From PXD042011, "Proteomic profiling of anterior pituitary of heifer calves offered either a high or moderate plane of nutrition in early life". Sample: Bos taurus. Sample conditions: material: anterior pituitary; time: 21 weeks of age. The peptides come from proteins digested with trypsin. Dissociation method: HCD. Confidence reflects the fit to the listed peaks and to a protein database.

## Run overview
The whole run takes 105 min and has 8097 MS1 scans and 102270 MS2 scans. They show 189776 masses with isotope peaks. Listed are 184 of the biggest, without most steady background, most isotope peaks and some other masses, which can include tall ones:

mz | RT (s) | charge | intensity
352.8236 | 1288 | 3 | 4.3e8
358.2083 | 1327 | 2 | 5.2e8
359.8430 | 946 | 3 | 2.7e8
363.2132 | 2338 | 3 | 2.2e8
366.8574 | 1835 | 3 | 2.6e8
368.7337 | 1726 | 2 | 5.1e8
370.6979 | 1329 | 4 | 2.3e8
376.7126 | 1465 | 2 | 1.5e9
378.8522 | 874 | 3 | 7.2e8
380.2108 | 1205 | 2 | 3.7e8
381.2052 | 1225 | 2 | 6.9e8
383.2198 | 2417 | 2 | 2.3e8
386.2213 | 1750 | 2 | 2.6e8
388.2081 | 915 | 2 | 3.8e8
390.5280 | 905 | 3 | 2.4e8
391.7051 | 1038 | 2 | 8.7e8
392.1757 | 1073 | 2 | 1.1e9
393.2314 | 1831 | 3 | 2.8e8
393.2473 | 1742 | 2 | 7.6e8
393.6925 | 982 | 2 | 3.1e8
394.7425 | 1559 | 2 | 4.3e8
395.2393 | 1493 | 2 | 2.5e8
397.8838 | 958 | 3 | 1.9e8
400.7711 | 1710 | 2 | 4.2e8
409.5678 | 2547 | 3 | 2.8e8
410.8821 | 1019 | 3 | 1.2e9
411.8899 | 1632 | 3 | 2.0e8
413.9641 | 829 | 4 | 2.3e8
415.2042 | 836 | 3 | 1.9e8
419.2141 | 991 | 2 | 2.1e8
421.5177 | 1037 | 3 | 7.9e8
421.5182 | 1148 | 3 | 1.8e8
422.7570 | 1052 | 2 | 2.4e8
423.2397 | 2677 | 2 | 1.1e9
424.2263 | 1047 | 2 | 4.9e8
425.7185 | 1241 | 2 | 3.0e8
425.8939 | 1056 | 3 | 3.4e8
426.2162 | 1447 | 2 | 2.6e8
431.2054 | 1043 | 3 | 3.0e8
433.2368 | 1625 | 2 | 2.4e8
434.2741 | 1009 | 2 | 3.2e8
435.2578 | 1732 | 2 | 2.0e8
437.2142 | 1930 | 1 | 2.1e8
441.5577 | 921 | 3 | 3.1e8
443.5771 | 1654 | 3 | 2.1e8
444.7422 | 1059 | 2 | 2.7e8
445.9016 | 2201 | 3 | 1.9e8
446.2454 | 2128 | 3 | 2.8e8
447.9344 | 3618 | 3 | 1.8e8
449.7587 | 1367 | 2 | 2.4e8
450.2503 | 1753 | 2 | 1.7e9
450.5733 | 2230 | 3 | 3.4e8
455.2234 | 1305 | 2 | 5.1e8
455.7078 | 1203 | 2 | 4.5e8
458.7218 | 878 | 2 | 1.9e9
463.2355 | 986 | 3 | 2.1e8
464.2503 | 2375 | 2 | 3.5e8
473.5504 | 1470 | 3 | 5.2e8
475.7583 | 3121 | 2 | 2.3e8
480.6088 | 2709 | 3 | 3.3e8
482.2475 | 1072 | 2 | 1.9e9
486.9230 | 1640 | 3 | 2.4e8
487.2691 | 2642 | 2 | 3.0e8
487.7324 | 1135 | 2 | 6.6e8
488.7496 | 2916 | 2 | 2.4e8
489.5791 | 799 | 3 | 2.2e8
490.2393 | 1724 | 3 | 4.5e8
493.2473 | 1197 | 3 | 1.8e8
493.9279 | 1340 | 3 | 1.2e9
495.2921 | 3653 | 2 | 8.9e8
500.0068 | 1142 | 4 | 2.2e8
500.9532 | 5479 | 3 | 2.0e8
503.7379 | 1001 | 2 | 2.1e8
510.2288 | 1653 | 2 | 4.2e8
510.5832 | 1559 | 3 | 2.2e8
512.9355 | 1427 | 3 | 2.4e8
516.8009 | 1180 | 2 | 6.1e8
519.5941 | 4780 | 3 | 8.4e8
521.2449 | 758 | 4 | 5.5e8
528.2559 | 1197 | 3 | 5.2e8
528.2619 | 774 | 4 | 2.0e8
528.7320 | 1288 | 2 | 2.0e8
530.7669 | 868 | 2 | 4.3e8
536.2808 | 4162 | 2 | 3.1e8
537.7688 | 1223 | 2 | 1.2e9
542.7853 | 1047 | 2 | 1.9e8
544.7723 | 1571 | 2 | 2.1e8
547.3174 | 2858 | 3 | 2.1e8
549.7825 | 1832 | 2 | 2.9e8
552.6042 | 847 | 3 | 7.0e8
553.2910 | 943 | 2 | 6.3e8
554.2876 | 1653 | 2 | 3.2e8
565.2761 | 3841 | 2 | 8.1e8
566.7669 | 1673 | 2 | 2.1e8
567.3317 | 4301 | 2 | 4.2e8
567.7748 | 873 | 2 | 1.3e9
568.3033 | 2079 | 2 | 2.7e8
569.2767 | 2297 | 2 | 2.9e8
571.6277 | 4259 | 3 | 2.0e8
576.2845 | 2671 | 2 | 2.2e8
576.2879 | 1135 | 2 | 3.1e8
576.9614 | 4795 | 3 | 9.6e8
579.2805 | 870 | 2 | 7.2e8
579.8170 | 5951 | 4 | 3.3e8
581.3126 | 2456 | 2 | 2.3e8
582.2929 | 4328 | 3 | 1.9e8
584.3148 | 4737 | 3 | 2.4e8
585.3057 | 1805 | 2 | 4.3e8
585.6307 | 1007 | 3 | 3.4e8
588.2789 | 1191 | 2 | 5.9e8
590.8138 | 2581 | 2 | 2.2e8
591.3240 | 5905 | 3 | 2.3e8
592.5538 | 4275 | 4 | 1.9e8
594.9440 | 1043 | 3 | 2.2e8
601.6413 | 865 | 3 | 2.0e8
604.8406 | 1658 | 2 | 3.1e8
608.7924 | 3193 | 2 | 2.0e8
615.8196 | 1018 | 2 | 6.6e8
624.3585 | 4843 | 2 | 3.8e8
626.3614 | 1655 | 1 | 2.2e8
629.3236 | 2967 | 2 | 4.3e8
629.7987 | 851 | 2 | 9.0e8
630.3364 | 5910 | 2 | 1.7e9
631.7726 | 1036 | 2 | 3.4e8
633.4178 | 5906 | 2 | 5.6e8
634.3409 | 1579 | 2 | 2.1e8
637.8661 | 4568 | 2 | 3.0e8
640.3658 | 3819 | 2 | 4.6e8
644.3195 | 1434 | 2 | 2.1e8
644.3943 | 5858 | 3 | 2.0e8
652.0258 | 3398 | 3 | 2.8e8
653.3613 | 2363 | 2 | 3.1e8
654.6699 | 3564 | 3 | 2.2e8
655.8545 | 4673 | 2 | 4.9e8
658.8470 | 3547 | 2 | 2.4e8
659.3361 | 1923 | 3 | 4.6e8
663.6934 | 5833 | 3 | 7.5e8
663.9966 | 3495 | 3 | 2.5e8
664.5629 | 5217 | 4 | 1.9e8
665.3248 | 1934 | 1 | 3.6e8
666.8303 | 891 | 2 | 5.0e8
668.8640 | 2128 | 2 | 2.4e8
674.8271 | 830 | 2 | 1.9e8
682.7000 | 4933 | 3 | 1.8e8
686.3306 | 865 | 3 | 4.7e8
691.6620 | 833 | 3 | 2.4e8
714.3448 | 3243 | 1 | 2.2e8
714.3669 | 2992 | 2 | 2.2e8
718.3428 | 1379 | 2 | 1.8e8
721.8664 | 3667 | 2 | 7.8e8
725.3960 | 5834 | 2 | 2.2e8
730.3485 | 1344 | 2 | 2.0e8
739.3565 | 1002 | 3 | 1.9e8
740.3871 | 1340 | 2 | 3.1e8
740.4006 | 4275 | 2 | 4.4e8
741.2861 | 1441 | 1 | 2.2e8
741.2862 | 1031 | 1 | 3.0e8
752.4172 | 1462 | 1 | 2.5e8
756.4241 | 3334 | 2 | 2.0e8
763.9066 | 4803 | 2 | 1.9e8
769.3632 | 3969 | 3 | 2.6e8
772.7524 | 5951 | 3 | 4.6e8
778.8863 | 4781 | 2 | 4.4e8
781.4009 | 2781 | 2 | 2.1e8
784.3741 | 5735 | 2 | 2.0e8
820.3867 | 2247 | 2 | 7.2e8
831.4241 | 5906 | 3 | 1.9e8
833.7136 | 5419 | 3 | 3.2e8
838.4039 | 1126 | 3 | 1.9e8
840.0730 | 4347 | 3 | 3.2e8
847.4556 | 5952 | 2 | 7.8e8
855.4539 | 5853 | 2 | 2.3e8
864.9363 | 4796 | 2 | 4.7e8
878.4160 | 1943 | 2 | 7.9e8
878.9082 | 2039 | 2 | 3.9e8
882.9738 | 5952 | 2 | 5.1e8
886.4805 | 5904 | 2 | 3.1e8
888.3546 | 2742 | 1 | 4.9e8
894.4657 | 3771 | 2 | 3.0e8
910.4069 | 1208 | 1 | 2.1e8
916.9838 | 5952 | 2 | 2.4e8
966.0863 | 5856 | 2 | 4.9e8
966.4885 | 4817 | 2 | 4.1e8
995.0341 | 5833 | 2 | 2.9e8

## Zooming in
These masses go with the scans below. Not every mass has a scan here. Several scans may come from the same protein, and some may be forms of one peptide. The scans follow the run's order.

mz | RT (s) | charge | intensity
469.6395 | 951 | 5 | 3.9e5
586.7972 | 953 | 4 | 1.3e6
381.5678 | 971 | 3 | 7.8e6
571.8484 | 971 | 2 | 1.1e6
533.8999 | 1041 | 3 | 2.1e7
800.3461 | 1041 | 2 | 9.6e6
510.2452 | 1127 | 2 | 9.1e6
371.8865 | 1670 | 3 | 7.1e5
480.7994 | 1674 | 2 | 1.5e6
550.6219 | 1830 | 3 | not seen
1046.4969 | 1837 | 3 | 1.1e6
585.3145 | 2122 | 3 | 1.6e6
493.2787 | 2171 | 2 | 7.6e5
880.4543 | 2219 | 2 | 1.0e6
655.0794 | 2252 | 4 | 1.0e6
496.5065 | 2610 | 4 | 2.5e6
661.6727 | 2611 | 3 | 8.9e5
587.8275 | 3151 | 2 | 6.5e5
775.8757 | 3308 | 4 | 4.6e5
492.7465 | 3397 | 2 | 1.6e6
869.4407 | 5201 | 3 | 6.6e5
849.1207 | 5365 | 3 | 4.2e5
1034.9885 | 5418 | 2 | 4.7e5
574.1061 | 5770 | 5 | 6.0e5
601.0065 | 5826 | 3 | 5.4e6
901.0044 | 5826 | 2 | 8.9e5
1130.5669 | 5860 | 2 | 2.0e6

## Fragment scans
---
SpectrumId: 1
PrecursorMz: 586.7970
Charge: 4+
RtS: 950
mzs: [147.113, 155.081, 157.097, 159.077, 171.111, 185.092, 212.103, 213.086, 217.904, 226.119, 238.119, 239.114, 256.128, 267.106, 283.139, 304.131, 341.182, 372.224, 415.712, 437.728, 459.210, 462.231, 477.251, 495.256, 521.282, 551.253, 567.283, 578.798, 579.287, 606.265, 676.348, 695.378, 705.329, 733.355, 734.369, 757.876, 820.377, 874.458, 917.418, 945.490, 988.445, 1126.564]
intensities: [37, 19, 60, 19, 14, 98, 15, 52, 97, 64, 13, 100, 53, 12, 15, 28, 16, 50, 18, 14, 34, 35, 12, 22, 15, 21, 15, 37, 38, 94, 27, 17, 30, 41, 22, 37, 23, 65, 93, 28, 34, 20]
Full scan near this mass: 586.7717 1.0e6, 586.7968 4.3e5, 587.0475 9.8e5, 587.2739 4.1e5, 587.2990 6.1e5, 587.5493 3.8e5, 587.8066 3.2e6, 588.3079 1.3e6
Top candidate: THKPDPGPPQYTSSRPPEPQK
Confidence in the match: 90%
Source protein: Tight junction protein 2 (TJP2, A0A3Q1NJS7)
Ion assignments: 147.113 is y1, 372.224 is y3, 695.378 is y6, 757.876 is y13^2+, 239.114 is b2, 579.287 is b5, 676.348 is b6, 226.119 is b6^3+, 733.355 is b7, 415.712 is b8^2+, 341.182 is int KPD

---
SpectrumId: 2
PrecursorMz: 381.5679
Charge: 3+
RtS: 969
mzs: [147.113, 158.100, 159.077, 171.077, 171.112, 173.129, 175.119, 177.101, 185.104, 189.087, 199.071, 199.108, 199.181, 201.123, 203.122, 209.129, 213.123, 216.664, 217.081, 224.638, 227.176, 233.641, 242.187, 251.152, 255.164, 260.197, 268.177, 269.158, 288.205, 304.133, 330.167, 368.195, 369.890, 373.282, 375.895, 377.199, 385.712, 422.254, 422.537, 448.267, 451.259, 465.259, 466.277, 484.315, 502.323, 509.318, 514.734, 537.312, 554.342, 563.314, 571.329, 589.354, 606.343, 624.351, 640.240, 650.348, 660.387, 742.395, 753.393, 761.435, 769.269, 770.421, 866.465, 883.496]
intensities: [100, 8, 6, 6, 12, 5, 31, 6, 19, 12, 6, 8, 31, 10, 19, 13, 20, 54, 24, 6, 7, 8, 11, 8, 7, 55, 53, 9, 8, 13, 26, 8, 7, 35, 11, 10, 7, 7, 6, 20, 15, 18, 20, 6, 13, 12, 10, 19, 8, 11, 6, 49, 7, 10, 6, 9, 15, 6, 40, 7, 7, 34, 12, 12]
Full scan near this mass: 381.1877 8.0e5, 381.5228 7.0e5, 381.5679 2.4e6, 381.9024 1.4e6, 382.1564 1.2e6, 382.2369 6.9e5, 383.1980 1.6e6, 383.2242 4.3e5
Top candidate: KRPTASEILK
Confidence in the match: 99%
Source protein: Interferon-induced, double-stranded RNA-activated protein kinase (EIF2AK2, A0AAA9SKC5)
Ion assignments: 147.113 is y1, 260.197 is y2, 373.282 is y3, 502.323 is y4, 589.354 is y5, 660.387 is y6, 761.435 is y7, 554.342 is b5, 770.421 is b7, 385.712 is b7^2+, 883.496 is b8, 242.187 is y2-H2O, 484.315 is y4-H2O, 268.177 is b2-NH3, 466.277 is b4-NH3, 233.641 is b4-NH3^2+, 537.312 is b5-NH3, 269.158 is b5-NH3^2+, 624.351 is b6-NH3, 753.393 is b7-NH3, 377.199 is b7-NH3^2+, 866.465 is b8-NH3, 375.895 is p-NH3^3+, 159.077 is int AS, 171.112 is int PT-CO, 189.087 is int SE-CO, 199.071 is int SE-H2O, 199.108 is int PT, 199.181 is int IL-CO, 217.081 is int SE, 227.176 is int IL, 330.167 is int SEI

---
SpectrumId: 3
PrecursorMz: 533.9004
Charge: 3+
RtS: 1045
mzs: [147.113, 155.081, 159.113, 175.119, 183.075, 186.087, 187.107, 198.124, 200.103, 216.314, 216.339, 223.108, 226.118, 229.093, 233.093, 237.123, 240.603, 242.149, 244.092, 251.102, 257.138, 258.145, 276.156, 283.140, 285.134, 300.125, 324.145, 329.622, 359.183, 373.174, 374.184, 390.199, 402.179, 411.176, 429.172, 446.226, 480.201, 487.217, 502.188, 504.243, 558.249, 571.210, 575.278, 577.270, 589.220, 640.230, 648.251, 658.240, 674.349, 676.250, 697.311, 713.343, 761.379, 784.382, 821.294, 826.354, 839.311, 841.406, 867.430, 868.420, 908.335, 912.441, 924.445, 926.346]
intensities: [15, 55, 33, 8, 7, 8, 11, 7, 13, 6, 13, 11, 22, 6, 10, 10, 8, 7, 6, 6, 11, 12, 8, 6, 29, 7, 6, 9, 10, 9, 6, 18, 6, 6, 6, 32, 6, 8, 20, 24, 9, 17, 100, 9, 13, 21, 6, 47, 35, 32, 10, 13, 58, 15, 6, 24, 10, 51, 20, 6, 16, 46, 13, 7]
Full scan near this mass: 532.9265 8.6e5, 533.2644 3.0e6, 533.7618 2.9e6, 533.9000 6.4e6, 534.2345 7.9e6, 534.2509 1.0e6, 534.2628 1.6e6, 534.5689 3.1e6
Top candidate: HFGC[Carbamidomethyl]SSYSVANNEK
Confidence in the match: 99%
Source protein: Cathepsin B (CTSB, P07688)
Ion assignments: 147.113 is y1, 276.156 is y2, 390.199 is y3, 504.243 is y4, 575.278 is y5, 674.349 is y6, 761.379 is y7, 924.445 is y8, 285.134 is b2, 502.188 is b4, 589.220 is b5, 676.250 is b6, 839.311 is b7, 926.346 is b8, 258.145 is y2-H2O, 373.174 is y3-NH3, 487.217 is y4-NH3, 558.249 is y5-NH3, 324.145 is b3-H2O, 571.210 is b5-H2O, 658.240 is b6-H2O, 329.622 is b6-H2O^2+, 908.335 is b8-H2O, 257.138 is a2, 159.113 is int SV-CO, 186.087 is int AN, 187.107 is int SV, 223.108 is int SY-CO, 229.093 is int NN, 233.093 is int SY-H2O, 244.092 is int NE, 251.102 is int SY, 429.172 is int ANNE

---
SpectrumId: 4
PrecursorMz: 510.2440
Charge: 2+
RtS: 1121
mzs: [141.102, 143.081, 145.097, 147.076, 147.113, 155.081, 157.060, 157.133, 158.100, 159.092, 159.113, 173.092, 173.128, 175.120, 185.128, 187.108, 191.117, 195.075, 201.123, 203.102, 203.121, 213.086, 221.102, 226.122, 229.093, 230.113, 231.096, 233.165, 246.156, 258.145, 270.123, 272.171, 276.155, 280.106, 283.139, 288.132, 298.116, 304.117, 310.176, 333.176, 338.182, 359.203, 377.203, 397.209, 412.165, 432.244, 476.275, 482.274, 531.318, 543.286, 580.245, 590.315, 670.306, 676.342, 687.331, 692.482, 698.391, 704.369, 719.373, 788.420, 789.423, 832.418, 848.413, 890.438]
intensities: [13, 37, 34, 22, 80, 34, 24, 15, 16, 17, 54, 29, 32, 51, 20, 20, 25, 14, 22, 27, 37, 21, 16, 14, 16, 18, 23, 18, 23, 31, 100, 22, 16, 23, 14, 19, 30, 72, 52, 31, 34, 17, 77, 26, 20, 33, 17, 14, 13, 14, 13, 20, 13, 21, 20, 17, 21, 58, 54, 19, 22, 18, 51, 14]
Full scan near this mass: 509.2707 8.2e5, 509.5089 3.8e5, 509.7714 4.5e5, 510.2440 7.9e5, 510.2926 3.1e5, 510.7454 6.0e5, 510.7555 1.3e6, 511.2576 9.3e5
Top candidate: EWNNVTEK
Confidence in the match: 99%
Source protein: Interferon-induced, double-stranded RNA-activated protein kinase (EIF2AK2, A0AAA9SKC5)
Ion assignments: 147.113 is y1, 276.155 is y2, 377.203 is y3, 476.275 is y4, 590.315 is y5, 890.438 is y7, 258.145 is y2-H2O, 687.331 is y6-NH3, 298.116 is b2-H2O, 412.165 is b3-H2O, 288.132 is a2, 159.092 is W immonium
Likely co-fragmented peptide: ATEGMVVADK [z=2] - 173.092 is b2, 333.176 is y3, 432.244 is y4, 719.373 is y7, 848.413 is y8

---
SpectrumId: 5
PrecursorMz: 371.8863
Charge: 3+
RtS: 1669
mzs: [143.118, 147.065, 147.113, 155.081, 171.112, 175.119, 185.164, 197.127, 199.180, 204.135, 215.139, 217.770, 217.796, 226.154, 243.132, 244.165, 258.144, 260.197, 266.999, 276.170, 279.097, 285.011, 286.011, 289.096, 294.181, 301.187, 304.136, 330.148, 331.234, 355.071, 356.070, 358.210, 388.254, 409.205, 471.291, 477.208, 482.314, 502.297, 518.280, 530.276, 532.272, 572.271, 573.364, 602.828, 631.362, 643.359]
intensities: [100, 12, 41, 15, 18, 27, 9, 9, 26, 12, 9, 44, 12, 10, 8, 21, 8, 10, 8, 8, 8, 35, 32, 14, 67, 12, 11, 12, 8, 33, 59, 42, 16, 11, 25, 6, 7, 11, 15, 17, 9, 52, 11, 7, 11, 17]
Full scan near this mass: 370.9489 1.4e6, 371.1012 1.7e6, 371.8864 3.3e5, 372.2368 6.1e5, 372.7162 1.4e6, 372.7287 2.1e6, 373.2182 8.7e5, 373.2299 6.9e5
Top candidate: KLC[Carbamidomethyl]GAILGGPK
Confidence in the match: 99%
Source protein: Cathepsin B (CTSB, P07688)
Ion assignments: 147.113 is y1, 244.165 is y2, 301.187 is y3, 358.210 is y4, 471.291 is y5, 530.276 is b5, 643.359 is b6, 226.154 is y2-H2O

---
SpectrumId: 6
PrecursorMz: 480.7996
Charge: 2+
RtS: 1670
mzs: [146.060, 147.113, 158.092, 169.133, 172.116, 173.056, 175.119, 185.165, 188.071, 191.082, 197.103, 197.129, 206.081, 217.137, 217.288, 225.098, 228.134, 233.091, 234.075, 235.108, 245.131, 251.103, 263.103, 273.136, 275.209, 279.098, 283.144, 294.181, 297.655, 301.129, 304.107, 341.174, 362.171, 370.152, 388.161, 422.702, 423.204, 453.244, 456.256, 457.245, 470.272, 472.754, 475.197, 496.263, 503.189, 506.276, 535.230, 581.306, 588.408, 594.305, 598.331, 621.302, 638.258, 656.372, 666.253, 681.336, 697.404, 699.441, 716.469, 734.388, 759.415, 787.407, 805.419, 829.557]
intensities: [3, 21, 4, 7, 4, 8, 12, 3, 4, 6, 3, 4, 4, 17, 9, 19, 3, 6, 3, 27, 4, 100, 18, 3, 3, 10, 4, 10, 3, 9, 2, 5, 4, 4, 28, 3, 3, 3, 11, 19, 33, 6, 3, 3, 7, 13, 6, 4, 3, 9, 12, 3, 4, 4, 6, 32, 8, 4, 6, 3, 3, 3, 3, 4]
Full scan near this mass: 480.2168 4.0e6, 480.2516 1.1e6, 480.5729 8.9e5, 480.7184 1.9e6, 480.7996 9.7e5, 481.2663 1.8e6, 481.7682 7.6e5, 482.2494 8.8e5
Top candidate: MLQSLIKK
Confidence in the match: 90%
Source protein: ATP synthase F(0) complex subunit j, mitochondrial (ATP5MJ, P14790)
Ion assignments: 147.113 is y1, 275.209 is y2, 588.408 is y5, 716.469 is y6, 829.557 is y7, 245.131 is b2, 699.441 is y6-NH3, 217.137 is a2
Likely co-fragmented peptide: DYSHYFK [z=2] - 279.098 is b2, 294.181 is y2, 457.245 is y3, 503.189 is b4, 594.305 is y4, 666.253 is b5, 681.336 is y5

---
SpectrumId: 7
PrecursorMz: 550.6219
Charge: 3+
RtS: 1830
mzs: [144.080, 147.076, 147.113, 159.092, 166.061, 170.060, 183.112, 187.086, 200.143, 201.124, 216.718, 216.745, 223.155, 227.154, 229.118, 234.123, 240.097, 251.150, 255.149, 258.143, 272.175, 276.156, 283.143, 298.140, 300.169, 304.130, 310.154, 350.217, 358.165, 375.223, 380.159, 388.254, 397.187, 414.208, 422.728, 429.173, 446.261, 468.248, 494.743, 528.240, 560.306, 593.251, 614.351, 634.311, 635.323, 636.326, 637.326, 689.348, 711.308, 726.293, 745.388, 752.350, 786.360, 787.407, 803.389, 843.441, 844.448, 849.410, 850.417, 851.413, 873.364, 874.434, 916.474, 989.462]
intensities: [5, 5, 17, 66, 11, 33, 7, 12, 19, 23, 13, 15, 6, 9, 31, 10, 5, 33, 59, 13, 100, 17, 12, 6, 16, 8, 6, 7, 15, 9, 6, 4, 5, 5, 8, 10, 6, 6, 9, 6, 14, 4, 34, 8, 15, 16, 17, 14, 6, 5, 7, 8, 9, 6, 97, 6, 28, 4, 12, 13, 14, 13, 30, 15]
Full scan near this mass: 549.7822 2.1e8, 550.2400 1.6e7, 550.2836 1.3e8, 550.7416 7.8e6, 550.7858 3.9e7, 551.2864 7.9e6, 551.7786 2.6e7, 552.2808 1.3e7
Top candidate: unidentified

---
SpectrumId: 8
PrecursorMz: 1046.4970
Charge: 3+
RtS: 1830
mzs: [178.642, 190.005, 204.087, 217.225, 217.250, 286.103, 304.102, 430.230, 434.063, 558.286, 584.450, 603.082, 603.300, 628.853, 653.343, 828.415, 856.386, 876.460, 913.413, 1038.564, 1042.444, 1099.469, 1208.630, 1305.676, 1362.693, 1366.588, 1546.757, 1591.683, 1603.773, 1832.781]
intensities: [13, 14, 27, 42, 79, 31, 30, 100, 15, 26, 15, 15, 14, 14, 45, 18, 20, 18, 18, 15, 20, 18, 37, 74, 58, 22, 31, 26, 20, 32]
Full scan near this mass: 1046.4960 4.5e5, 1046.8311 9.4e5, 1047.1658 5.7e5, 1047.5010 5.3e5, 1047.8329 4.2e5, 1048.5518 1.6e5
Top candidate: not identified

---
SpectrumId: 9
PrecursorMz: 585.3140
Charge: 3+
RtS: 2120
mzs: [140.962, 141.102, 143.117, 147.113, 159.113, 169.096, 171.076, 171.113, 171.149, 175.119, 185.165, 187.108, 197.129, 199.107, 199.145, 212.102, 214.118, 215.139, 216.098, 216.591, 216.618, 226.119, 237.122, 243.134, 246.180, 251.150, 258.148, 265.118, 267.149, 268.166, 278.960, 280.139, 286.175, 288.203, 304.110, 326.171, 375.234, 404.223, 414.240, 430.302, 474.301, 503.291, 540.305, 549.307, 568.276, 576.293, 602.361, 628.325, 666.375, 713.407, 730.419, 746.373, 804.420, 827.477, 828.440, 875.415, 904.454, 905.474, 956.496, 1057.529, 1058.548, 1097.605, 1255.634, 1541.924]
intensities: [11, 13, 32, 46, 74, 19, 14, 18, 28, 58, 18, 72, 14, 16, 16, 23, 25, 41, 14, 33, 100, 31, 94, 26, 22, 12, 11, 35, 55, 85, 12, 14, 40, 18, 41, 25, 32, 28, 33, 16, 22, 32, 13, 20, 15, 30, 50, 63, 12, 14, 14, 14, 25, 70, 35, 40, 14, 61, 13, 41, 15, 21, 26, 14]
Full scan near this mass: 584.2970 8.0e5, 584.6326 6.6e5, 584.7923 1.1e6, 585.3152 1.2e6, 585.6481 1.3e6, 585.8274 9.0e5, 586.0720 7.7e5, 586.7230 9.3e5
Top candidate: VSVVNPTTQC[Carbamidomethyl]THALVK
Confidence in the match: 99%
Source protein: Glypican 4 (GPC4, F1MCX1)
Ion assignments: 147.113 is y1, 246.180 is y2, 430.302 is y4, 828.440 is y7, 956.496 is y8, 1057.529 is y9, 1255.634 is y11, 628.325 is y11^2+, 187.108 is b2, 286.175 is b3, 804.420 is b15^2+, 169.096 is b2-H2O, 268.166 is b3-H2O, 746.373 is b14-NH3^2+, 159.113 is a2
Likely co-fragmented peptide: ELTPQVVSAAR [z=2] - 175.119 is y1, 243.134 is b2, 404.223 is y4, 503.291 is y5, 602.361 is y6, 730.419 is y7, 827.477 is y8

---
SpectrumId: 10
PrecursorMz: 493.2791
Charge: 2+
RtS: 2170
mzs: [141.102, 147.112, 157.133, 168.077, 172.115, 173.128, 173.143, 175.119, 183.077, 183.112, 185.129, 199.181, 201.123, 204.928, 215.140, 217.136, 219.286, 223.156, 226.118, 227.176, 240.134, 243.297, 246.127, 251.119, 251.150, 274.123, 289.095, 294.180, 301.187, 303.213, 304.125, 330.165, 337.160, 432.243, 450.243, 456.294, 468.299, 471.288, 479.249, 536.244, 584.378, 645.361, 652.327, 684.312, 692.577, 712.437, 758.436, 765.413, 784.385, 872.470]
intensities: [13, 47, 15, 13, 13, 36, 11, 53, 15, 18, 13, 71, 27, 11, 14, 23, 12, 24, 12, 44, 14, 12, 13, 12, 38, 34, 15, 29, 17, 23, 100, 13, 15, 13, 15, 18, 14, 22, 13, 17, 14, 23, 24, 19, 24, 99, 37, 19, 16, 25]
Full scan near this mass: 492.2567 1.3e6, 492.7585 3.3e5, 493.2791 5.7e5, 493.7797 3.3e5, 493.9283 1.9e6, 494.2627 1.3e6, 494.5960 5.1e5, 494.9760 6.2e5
Relative to scan 5, this peptide measures about 128.09 Da lighter. The peaks in common include scan 5's y1, y3 and y5.
Top candidate: LC[Carbamidomethyl]GAILGGPK
Confidence in the match: 99%
Source protein: Cathepsin B (CTSB, P07688)
Ion assignments: 147.112 is y1, 301.187 is y3, 471.288 is y5, 584.378 is y6, 712.437 is y8, 872.470 is y9, 274.123 is b2, 246.127 is a2, 289.095 is int C[Carbamidomethyl]GA

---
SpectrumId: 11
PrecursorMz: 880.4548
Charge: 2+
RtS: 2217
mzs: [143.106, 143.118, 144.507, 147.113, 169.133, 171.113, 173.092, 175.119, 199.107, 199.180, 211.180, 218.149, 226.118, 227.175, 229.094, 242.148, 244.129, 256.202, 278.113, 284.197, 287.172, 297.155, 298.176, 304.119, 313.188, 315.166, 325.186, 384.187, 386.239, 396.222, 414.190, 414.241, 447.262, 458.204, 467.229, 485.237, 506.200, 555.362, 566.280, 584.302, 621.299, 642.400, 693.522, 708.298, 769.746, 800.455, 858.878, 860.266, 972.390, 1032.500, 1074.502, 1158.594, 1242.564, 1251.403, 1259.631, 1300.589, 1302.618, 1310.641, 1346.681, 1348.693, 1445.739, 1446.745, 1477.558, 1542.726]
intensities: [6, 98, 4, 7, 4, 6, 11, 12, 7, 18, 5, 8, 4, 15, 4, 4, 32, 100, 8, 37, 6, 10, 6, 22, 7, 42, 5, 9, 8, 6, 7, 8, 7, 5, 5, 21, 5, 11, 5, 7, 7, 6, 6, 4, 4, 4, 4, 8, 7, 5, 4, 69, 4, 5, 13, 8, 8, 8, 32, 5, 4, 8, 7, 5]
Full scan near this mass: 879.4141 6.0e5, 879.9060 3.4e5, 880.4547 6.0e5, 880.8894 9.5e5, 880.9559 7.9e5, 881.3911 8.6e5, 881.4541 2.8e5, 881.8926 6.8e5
Top candidate: TAAAVSTPTC[Carbamidomethyl]ASSPAIVR
Confidence in the match: 99%
Source protein: Treacle ribosome biogenesis factor 1 (TCOF1, E1BHU1)
Ion assignments: 175.119 is y1, 555.362 is y5, 642.400 is y6, 800.455 is y8, 1158.594 is y11, 1259.631 is y12, 1346.681 is y13, 1445.739 is y14, 173.092 is b2, 244.129 is b3, 315.166 is b4, 414.241 is b5, 1302.618 is b14, 226.118 is b3-H2O, 297.155 is b4-H2O, 396.222 is b5-H2O, 584.302 is b7-H2O, 287.172 is a4, 386.239 is a5, 242.148 is int AAV, 284.197 is int AIV, 313.188 is int AAAV

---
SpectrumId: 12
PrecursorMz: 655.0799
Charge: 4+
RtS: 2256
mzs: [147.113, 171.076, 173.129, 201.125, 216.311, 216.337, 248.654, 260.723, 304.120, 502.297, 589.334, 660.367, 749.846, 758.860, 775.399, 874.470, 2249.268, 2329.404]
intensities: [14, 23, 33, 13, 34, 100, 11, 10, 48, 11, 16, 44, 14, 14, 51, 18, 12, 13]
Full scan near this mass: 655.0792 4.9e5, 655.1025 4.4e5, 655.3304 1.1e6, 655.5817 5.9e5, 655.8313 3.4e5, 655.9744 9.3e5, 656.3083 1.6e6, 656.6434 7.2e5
Top candidate: RPDVVENHPDAASQLNVDASGNLAK
Confidence in the match: 90%
Source protein: Methionine adenosyltransferase 2 subunit beta (MAT2B, Q29RI9)
Ion assignments: 147.113 is y1, 502.297 is y5, 589.334 is y6, 660.367 is y7, 775.399 is y8, 874.470 is y9, 758.860 is b14^2+, 201.125 is y2-NH3, 749.846 is b14-H2O^2+

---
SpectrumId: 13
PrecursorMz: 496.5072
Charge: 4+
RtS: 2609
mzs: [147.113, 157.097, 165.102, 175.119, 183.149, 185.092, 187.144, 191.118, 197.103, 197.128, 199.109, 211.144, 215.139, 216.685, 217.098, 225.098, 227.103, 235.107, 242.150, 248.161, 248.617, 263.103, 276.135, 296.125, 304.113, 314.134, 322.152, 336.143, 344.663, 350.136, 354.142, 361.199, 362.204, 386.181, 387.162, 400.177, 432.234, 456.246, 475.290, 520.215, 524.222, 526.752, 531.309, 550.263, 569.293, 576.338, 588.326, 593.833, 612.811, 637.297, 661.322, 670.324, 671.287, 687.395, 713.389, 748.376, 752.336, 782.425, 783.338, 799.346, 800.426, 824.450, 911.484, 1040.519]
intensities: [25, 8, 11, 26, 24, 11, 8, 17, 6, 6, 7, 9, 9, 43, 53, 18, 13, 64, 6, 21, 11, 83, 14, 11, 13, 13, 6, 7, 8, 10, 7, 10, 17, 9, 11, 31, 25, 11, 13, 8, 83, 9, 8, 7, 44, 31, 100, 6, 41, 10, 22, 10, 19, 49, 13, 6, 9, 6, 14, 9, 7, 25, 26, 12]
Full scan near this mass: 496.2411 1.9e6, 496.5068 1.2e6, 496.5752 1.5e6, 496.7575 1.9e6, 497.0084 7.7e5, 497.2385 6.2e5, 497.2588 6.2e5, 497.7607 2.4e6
Top candidate: DRDHFQLGTLSHTLNTK
Confidence in the match: 99%
Source protein: AP-3 complex subunit beta-1 (AP3B1, Q32PG1)
Ion assignments: 147.113 is y1, 248.161 is y2, 362.204 is y3, 475.290 is y4, 576.338 is y5, 713.389 is y6, 800.426 is y7, 387.162 is b3, 524.222 is b4, 671.287 is b5, 336.143 is b5^2+, 799.346 is b6, 400.177 is b6^2+, 782.425 is y7-H2O, 526.752 is b9-H2O^2+
Likely co-fragmented peptide: FDSPESHVGVAWR [z=3] - 175.119 is y1, 263.103 is b2, 350.136 is b3, 361.199 is y2, 432.234 is y3, 588.326 is y5, 687.395 is y6, 824.450 is y7, 911.484 is y8

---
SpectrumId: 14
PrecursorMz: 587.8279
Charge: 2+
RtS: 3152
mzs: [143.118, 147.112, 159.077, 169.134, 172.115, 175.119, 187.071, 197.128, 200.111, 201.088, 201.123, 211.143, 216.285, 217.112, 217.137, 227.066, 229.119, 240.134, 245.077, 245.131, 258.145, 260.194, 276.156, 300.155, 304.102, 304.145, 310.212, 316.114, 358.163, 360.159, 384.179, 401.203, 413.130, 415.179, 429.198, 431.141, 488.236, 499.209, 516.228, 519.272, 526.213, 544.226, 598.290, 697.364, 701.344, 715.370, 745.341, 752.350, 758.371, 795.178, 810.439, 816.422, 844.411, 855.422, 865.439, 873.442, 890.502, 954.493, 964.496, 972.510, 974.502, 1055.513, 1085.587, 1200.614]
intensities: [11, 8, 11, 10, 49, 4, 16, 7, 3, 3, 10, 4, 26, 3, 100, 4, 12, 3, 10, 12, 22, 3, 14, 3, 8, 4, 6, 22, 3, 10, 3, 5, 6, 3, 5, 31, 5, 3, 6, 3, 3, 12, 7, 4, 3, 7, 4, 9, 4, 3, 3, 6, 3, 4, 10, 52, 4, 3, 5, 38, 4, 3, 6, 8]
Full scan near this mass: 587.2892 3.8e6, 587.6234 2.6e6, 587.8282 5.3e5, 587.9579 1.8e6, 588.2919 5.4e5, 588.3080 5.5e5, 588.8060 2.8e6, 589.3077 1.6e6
Top candidate: IPVLYGEVER
Confidence in the match: 90%
Source protein: Methionine adenosyltransferase 2 subunit beta (MAT2B, Q29RI9)
Ion assignments: 175.119 is y1, 752.350 is y6, 865.439 is y7, 964.496 is y8, 211.143 is b2, 310.212 is b3

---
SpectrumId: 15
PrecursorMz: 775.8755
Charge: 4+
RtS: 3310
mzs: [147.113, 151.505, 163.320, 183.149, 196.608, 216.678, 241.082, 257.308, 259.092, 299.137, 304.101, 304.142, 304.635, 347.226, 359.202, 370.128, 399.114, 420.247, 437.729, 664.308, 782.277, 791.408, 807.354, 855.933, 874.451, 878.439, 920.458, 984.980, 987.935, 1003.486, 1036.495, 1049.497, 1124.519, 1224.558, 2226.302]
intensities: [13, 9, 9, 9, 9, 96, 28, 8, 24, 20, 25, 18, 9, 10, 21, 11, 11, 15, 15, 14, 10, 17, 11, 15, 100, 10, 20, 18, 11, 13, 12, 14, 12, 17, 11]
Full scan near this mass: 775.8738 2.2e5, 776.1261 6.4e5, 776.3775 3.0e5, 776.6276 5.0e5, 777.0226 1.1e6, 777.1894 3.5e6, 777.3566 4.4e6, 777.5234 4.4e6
Top candidate: RLLQIIDREGEEEEEEEEPLDESSVK
Confidence in the match: 90%
Source protein: Beta-catenin-like protein 1 (CTNNBL1, O62703)
Ion assignments: 147.113 is y1, 420.247 is y4, 664.308 is y6, 874.451 is y8, 437.729 is y8^2+, 1003.486 is y9, 791.408 is b13^2+, 855.933 is b14^2+, 920.458 is b15^2+, 984.980 is b16^2+, 1049.497 is b17^2+

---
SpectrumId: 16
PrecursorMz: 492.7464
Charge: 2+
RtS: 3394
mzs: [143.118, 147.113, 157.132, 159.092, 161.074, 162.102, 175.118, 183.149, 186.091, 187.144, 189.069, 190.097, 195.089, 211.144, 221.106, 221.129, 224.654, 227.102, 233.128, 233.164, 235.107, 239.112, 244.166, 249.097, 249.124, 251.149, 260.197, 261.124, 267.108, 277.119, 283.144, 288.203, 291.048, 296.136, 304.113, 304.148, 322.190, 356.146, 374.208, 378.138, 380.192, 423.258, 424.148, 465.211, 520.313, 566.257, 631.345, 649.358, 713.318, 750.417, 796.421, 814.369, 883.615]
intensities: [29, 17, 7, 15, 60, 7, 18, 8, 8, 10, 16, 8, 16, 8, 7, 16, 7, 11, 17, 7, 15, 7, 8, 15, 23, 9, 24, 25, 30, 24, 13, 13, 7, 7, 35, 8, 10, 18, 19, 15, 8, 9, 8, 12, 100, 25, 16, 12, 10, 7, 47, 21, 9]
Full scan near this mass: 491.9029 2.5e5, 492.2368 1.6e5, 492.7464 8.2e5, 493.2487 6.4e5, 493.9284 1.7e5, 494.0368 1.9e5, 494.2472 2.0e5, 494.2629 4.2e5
Top candidate: GMFEPYLK
Confidence in the match: 99%
Source protein: AP-3 complex subunit beta-1 (AP3B1, Q32PG1)
Ion assignments: 147.113 is y1, 260.197 is y2, 423.258 is y3, 520.313 is y4, 649.358 is y5, 796.421 is y6, 189.069 is b2, 631.345 is y5-H2O, 161.074 is a2, 374.208 is int PYL

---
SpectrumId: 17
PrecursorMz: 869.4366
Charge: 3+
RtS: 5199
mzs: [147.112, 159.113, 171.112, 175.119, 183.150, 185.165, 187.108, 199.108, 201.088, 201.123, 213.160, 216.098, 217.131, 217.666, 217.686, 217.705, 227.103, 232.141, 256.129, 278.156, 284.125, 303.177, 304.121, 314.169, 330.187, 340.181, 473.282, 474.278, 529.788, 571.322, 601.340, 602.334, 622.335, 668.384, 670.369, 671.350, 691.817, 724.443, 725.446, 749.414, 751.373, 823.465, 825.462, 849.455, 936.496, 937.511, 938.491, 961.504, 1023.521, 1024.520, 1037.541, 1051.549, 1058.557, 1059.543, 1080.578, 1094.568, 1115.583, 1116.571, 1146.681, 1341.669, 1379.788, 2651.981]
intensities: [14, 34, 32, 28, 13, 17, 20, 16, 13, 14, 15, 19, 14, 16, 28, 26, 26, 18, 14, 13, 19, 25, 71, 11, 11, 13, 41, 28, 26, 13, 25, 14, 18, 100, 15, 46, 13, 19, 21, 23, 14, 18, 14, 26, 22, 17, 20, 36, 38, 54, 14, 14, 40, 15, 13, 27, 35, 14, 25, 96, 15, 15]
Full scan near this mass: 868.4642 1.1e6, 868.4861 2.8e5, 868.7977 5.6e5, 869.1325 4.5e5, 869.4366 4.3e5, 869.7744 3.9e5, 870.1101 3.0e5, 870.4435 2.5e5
Top candidate: SVSFSSQLTTNIPEGPPIENYIGR
Confidence in the match: 90%
Source protein: Interferon-induced, double-stranded RNA-activated protein kinase (EIF2AK2, A0AAA9SKC5)
Ion assignments: 175.119 is y1, 232.141 is y2, 622.335 is y5, 751.373 is y6, 961.504 is y8, 1058.557 is y9, 529.788 is y9^2+, 1115.583 is y10, 1341.669 is y12, 671.350 is y12^2+, 187.108 is b2, 256.129 is b3-H2O, 159.113 is a2, 284.125 is int PEG

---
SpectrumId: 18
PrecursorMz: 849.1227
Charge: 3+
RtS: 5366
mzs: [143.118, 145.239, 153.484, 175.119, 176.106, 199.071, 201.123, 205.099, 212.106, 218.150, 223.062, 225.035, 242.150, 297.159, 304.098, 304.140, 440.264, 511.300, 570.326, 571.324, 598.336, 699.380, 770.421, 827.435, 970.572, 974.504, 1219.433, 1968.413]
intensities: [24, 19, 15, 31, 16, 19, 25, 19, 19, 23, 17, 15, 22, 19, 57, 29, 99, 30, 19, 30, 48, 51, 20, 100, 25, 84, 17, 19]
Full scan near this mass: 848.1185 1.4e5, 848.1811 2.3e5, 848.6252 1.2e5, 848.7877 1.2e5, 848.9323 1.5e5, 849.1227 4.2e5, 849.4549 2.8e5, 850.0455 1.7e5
Top candidate: KIPAGAVSVFLGDTDVFGATSAPAPR selected as M+1
Confidence in the match: 90%
Source protein: WASH complex subunit 2A (WASHC2A, F1MTG3)
Ion assignments: 175.119 is y1, 440.264 is y4, 511.300 is y5, 598.336 is y6, 699.380 is y7, 770.421 is y8, 827.435 is y9, 974.504 is y10, 970.572 is b10, 205.099 is int FG

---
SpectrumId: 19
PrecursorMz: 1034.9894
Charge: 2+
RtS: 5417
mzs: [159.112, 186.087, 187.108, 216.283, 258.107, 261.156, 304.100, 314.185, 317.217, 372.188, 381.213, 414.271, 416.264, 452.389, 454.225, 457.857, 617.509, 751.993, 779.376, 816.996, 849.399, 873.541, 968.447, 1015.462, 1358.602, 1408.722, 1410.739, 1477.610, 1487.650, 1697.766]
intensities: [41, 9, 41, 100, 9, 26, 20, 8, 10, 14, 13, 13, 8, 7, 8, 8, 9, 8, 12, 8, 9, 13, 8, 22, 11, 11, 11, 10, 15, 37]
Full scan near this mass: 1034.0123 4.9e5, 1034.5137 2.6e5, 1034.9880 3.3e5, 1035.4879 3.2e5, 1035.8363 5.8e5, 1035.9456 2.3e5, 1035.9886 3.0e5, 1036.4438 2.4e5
Top candidate: SVGQPLEDDLFDSGDIFSK
Confidence in the match: 90%
Source protein: WASH complex subunit 2A (WASHC2A, F1MTG3)
Ion assignments: 381.213 is y3, 1015.462 is y9, 1358.602 is y12, 1487.650 is y13, 1697.766 is y15, 849.399 is y15^2+, 187.108 is b2, 372.188 is b4, 159.112 is a2

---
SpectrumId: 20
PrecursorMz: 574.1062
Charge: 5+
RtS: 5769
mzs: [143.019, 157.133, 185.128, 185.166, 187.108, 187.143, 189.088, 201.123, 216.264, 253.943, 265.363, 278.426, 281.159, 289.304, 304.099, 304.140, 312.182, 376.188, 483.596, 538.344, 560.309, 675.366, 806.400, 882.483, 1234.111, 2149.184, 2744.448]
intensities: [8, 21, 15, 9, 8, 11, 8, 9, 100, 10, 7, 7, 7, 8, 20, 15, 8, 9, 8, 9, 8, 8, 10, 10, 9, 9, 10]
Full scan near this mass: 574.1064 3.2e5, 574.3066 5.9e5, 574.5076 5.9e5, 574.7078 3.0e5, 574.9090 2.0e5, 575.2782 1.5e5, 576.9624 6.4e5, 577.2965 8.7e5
Top candidate: LALDFFQQITTGVHYIHSEQLIHR
Confidence in the match: 60%
Alternatives: another sequence or form [40%]
Source protein: Interferon-induced, double-stranded RNA-activated protein kinase (EIF2AK2, A0AAA9SKC5), if the peptide is right
Ion assignments: 312.182 is y2, 538.344 is y4, 882.483 is y7, 185.128 is b2, 560.309 is b5, 157.133 is a2

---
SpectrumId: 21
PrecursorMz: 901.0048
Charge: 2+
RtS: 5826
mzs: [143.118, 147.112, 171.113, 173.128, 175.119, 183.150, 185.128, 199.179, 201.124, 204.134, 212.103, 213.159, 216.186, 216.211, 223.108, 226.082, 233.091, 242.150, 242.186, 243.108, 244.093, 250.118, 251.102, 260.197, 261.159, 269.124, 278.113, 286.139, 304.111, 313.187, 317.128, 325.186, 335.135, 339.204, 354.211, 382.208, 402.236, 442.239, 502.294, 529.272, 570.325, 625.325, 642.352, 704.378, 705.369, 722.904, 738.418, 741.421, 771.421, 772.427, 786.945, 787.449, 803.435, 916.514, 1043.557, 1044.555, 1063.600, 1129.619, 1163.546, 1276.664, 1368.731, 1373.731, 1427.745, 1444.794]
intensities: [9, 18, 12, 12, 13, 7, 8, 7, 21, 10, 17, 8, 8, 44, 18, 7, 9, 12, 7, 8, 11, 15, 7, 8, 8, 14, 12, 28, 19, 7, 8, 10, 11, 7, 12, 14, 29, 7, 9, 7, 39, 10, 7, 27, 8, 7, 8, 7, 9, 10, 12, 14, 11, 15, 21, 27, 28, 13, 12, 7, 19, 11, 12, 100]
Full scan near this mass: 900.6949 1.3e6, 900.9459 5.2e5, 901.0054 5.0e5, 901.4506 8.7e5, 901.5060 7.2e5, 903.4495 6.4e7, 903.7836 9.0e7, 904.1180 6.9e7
Top candidate: DLKPGNIFLVAMNQIK
Confidence in the match: 99%
Source protein: Interferon-induced, double-stranded RNA-activated protein kinase (EIF2AK2, A0AAA9SKC5)
Ion assignments: 147.112 is y1, 260.197 is y2, 502.294 is y4, 704.378 is y6, 803.435 is y7, 916.514 is y8, 1063.600 is y9, 1444.794 is y13, 722.904 is y13^2+, 786.945 is y14^2+, 625.325 is b6, 738.418 is b7, 771.421 is b14^2+, 242.186 is y2-H2O, 1427.745 is y13-NH3, 339.204 is b3-H2O, 201.124 is a2, 269.124 is int PGN, 317.128 is int AMN, 382.208 is int PGNI, 529.272 is int PGNIF, 787.449 is y14^2+ isotope

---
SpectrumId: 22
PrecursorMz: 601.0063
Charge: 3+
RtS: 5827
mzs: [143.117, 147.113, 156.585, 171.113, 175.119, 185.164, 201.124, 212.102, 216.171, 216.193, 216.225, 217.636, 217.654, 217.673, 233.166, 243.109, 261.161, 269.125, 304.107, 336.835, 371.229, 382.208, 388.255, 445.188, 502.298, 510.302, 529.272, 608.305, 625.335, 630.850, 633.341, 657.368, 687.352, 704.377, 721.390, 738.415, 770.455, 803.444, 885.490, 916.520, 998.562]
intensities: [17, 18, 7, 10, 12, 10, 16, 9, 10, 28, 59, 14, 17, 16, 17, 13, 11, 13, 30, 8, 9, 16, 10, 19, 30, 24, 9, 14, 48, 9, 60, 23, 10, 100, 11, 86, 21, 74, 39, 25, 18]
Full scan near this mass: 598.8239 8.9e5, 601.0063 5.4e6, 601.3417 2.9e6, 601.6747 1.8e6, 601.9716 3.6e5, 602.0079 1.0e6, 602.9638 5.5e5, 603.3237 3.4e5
Same neutral mass as scan 21, at another charge and at about the same time. The peaks in common include that scan's b6, b7, y1, y4, y6, y7 and y8.
Top candidate: DLKPGNIFLVAMNQIK
Confidence in the match: 99%
Source protein: Interferon-induced, double-stranded RNA-activated protein kinase (EIF2AK2, A0AAA9SKC5)
Ion assignments: 147.113 is y1, 388.255 is y3, 502.298 is y4, 633.341 is y5, 704.377 is y6, 803.444 is y7, 916.520 is y8, 625.335 is b6, 738.415 is b7, 885.490 is b8, 998.562 is b9, 371.229 is y3-NH3, 687.352 is y6-NH3, 608.305 is b6-NH3, 721.390 is b7-NH3, 201.124 is a2, 143.117 is int VA-CO, 171.113 is int VA, 233.166 is int IF-CO, 243.109 is int NQ, 261.161 is int IF, 269.125 is int PGN, 382.208 is int PGNI, 445.188 is int AMNQ

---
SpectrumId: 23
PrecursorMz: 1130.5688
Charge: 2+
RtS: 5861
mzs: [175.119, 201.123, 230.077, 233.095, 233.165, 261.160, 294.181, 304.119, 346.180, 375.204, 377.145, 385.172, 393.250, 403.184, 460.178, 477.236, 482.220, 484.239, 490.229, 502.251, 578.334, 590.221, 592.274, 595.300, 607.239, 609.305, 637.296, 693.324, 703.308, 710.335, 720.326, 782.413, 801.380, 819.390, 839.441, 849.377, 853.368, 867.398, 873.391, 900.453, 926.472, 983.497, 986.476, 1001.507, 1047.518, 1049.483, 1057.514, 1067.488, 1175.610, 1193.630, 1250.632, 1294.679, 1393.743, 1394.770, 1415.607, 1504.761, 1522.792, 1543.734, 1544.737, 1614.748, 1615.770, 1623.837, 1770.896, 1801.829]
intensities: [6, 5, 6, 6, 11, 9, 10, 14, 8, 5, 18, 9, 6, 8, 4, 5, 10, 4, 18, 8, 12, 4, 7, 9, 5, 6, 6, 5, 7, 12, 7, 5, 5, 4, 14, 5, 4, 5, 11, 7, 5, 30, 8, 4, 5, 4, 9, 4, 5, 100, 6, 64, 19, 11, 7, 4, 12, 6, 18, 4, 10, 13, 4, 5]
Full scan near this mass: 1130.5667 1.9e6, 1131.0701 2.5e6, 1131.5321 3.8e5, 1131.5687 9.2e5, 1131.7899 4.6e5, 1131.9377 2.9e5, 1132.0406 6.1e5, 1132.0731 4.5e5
Top candidate: LFNDFTEVTPIGSGGFGQVFK
Confidence in the match: 99%
Source protein: Interferon-induced, double-stranded RNA-activated protein kinase (EIF2AK2, A0AAA9SKC5)
Ion assignments: 294.181 is y2, 393.250 is y3, 578.334 is y5, 782.413 is y7, 839.441 is y8, 926.472 is y9, 983.497 is y10, 1193.630 is y12, 1294.679 is y13, 1393.743 is y14, 1522.792 is y15, 1623.837 is y16, 1770.896 is y17, 261.160 is b2, 375.204 is b3, 490.229 is b4, 637.296 is b5, 867.398 is b7, 1175.610 is y12-H2O, 1504.761 is y15-H2O, 720.326 is b6-H2O, 849.377 is b7-H2O, 1049.483 is b9-H2O, 233.165 is a2, 609.305 is a5, 201.123 is int VT, 230.077 is int ND, 377.145 is int FND, 477.236 is int FTEV

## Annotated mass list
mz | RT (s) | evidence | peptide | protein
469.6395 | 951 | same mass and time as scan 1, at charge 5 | THKPDPGPPQYTSSRPPEPQK | TJP2
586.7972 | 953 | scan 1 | THKPDPGPPQYTSSRPPEPQK | TJP2
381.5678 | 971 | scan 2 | KRPTASEILK | EIF2AK2
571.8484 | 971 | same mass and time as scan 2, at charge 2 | KRPTASEILK | EIF2AK2
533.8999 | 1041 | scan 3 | HFGC[Carbamidomethyl]SSYSVANNEK | CTSB
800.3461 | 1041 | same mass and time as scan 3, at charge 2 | HFGC[Carbamidomethyl]SSYSVANNEK | CTSB
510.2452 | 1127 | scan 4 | EWNNVTEK | EIF2AK2
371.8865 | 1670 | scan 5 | KLC[Carbamidomethyl]GAILGGPK | CTSB
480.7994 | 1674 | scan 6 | MLQSLIKK | ATP5MJ
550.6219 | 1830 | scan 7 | unassigned | -
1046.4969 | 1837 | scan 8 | unassigned | -
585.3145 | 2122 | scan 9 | VSVVNPTTQC[Carbamidomethyl]THALVK | GPC4
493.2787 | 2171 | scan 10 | LC[Carbamidomethyl]GAILGGPK | CTSB
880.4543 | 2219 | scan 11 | TAAAVSTPTC[Carbamidomethyl]ASSPAIVR | TCOF1
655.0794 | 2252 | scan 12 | RPDVVENHPDAASQLNVDASGNLAK | MAT2B
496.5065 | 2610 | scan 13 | DRDHFQLGTLSHTLNTK | AP3B1
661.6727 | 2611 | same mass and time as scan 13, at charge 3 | DRDHFQLGTLSHTLNTK | AP3B1
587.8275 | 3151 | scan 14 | IPVLYGEVER | MAT2B
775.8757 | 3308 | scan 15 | RLLQIIDREGEEEEEEEEPLDESSVK | CTNNBL1
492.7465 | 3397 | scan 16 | GMFEPYLK | AP3B1
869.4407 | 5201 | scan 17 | SVSFSSQLTTNIPEGPPIENYIGR | EIF2AK2
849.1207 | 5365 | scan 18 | KIPAGAVSVFLGDTDVFGATSAPAPR selected as M+1 | WASHC2A
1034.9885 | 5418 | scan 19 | SVGQPLEDDLFDSGDIFSK | WASHC2A
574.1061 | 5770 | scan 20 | LALDFFQQITTGVHYIHSEQLIHR (uncertain) | EIF2AK2, if the peptide is right
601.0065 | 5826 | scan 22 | DLKPGNIFLVAMNQIK | EIF2AK2
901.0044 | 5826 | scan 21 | DLKPGNIFLVAMNQIK | EIF2AK2
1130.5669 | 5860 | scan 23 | LFNDFTEVTPIGSGGFGQVFK | EIF2AK2

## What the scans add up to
- Scans 2, 4, 17, 21, 22 and 23: 5 peptides of Interferon-induced, double-stranded RNA-activated protein kinase (EIF2AK2, A0AAA9SKC5). These scans cover residues 81-104, 205-225, 342-357, 453-462 and 466-473 of its 479 residues. Scan 20 may belong here too.
- Scans 3, 5 and 10: 3 peptides of Cathepsin B (CTSB, P07688). These scans cover residues 57-67 and 224-237 of its 335 residues.
- Scans 12 and 14: 2 peptides of Methionine adenosyltransferase 2 subunit beta (MAT2B, Q29RI9). These scans cover residues 98-122 and 182-191 of its 334 residues.
- Scans 13 and 16: 2 peptides of AP-3 complex subunit beta-1 (AP3B1, Q32PG1). These scans cover residues 366-373 and 613-629 of its 1084 residues.
- Scans 18 and 19: 2 peptides of WASH complex subunit 2A (WASHC2A, F1MTG3). These scans cover residues 403-428 and 1113-1131 of its 1333 residues.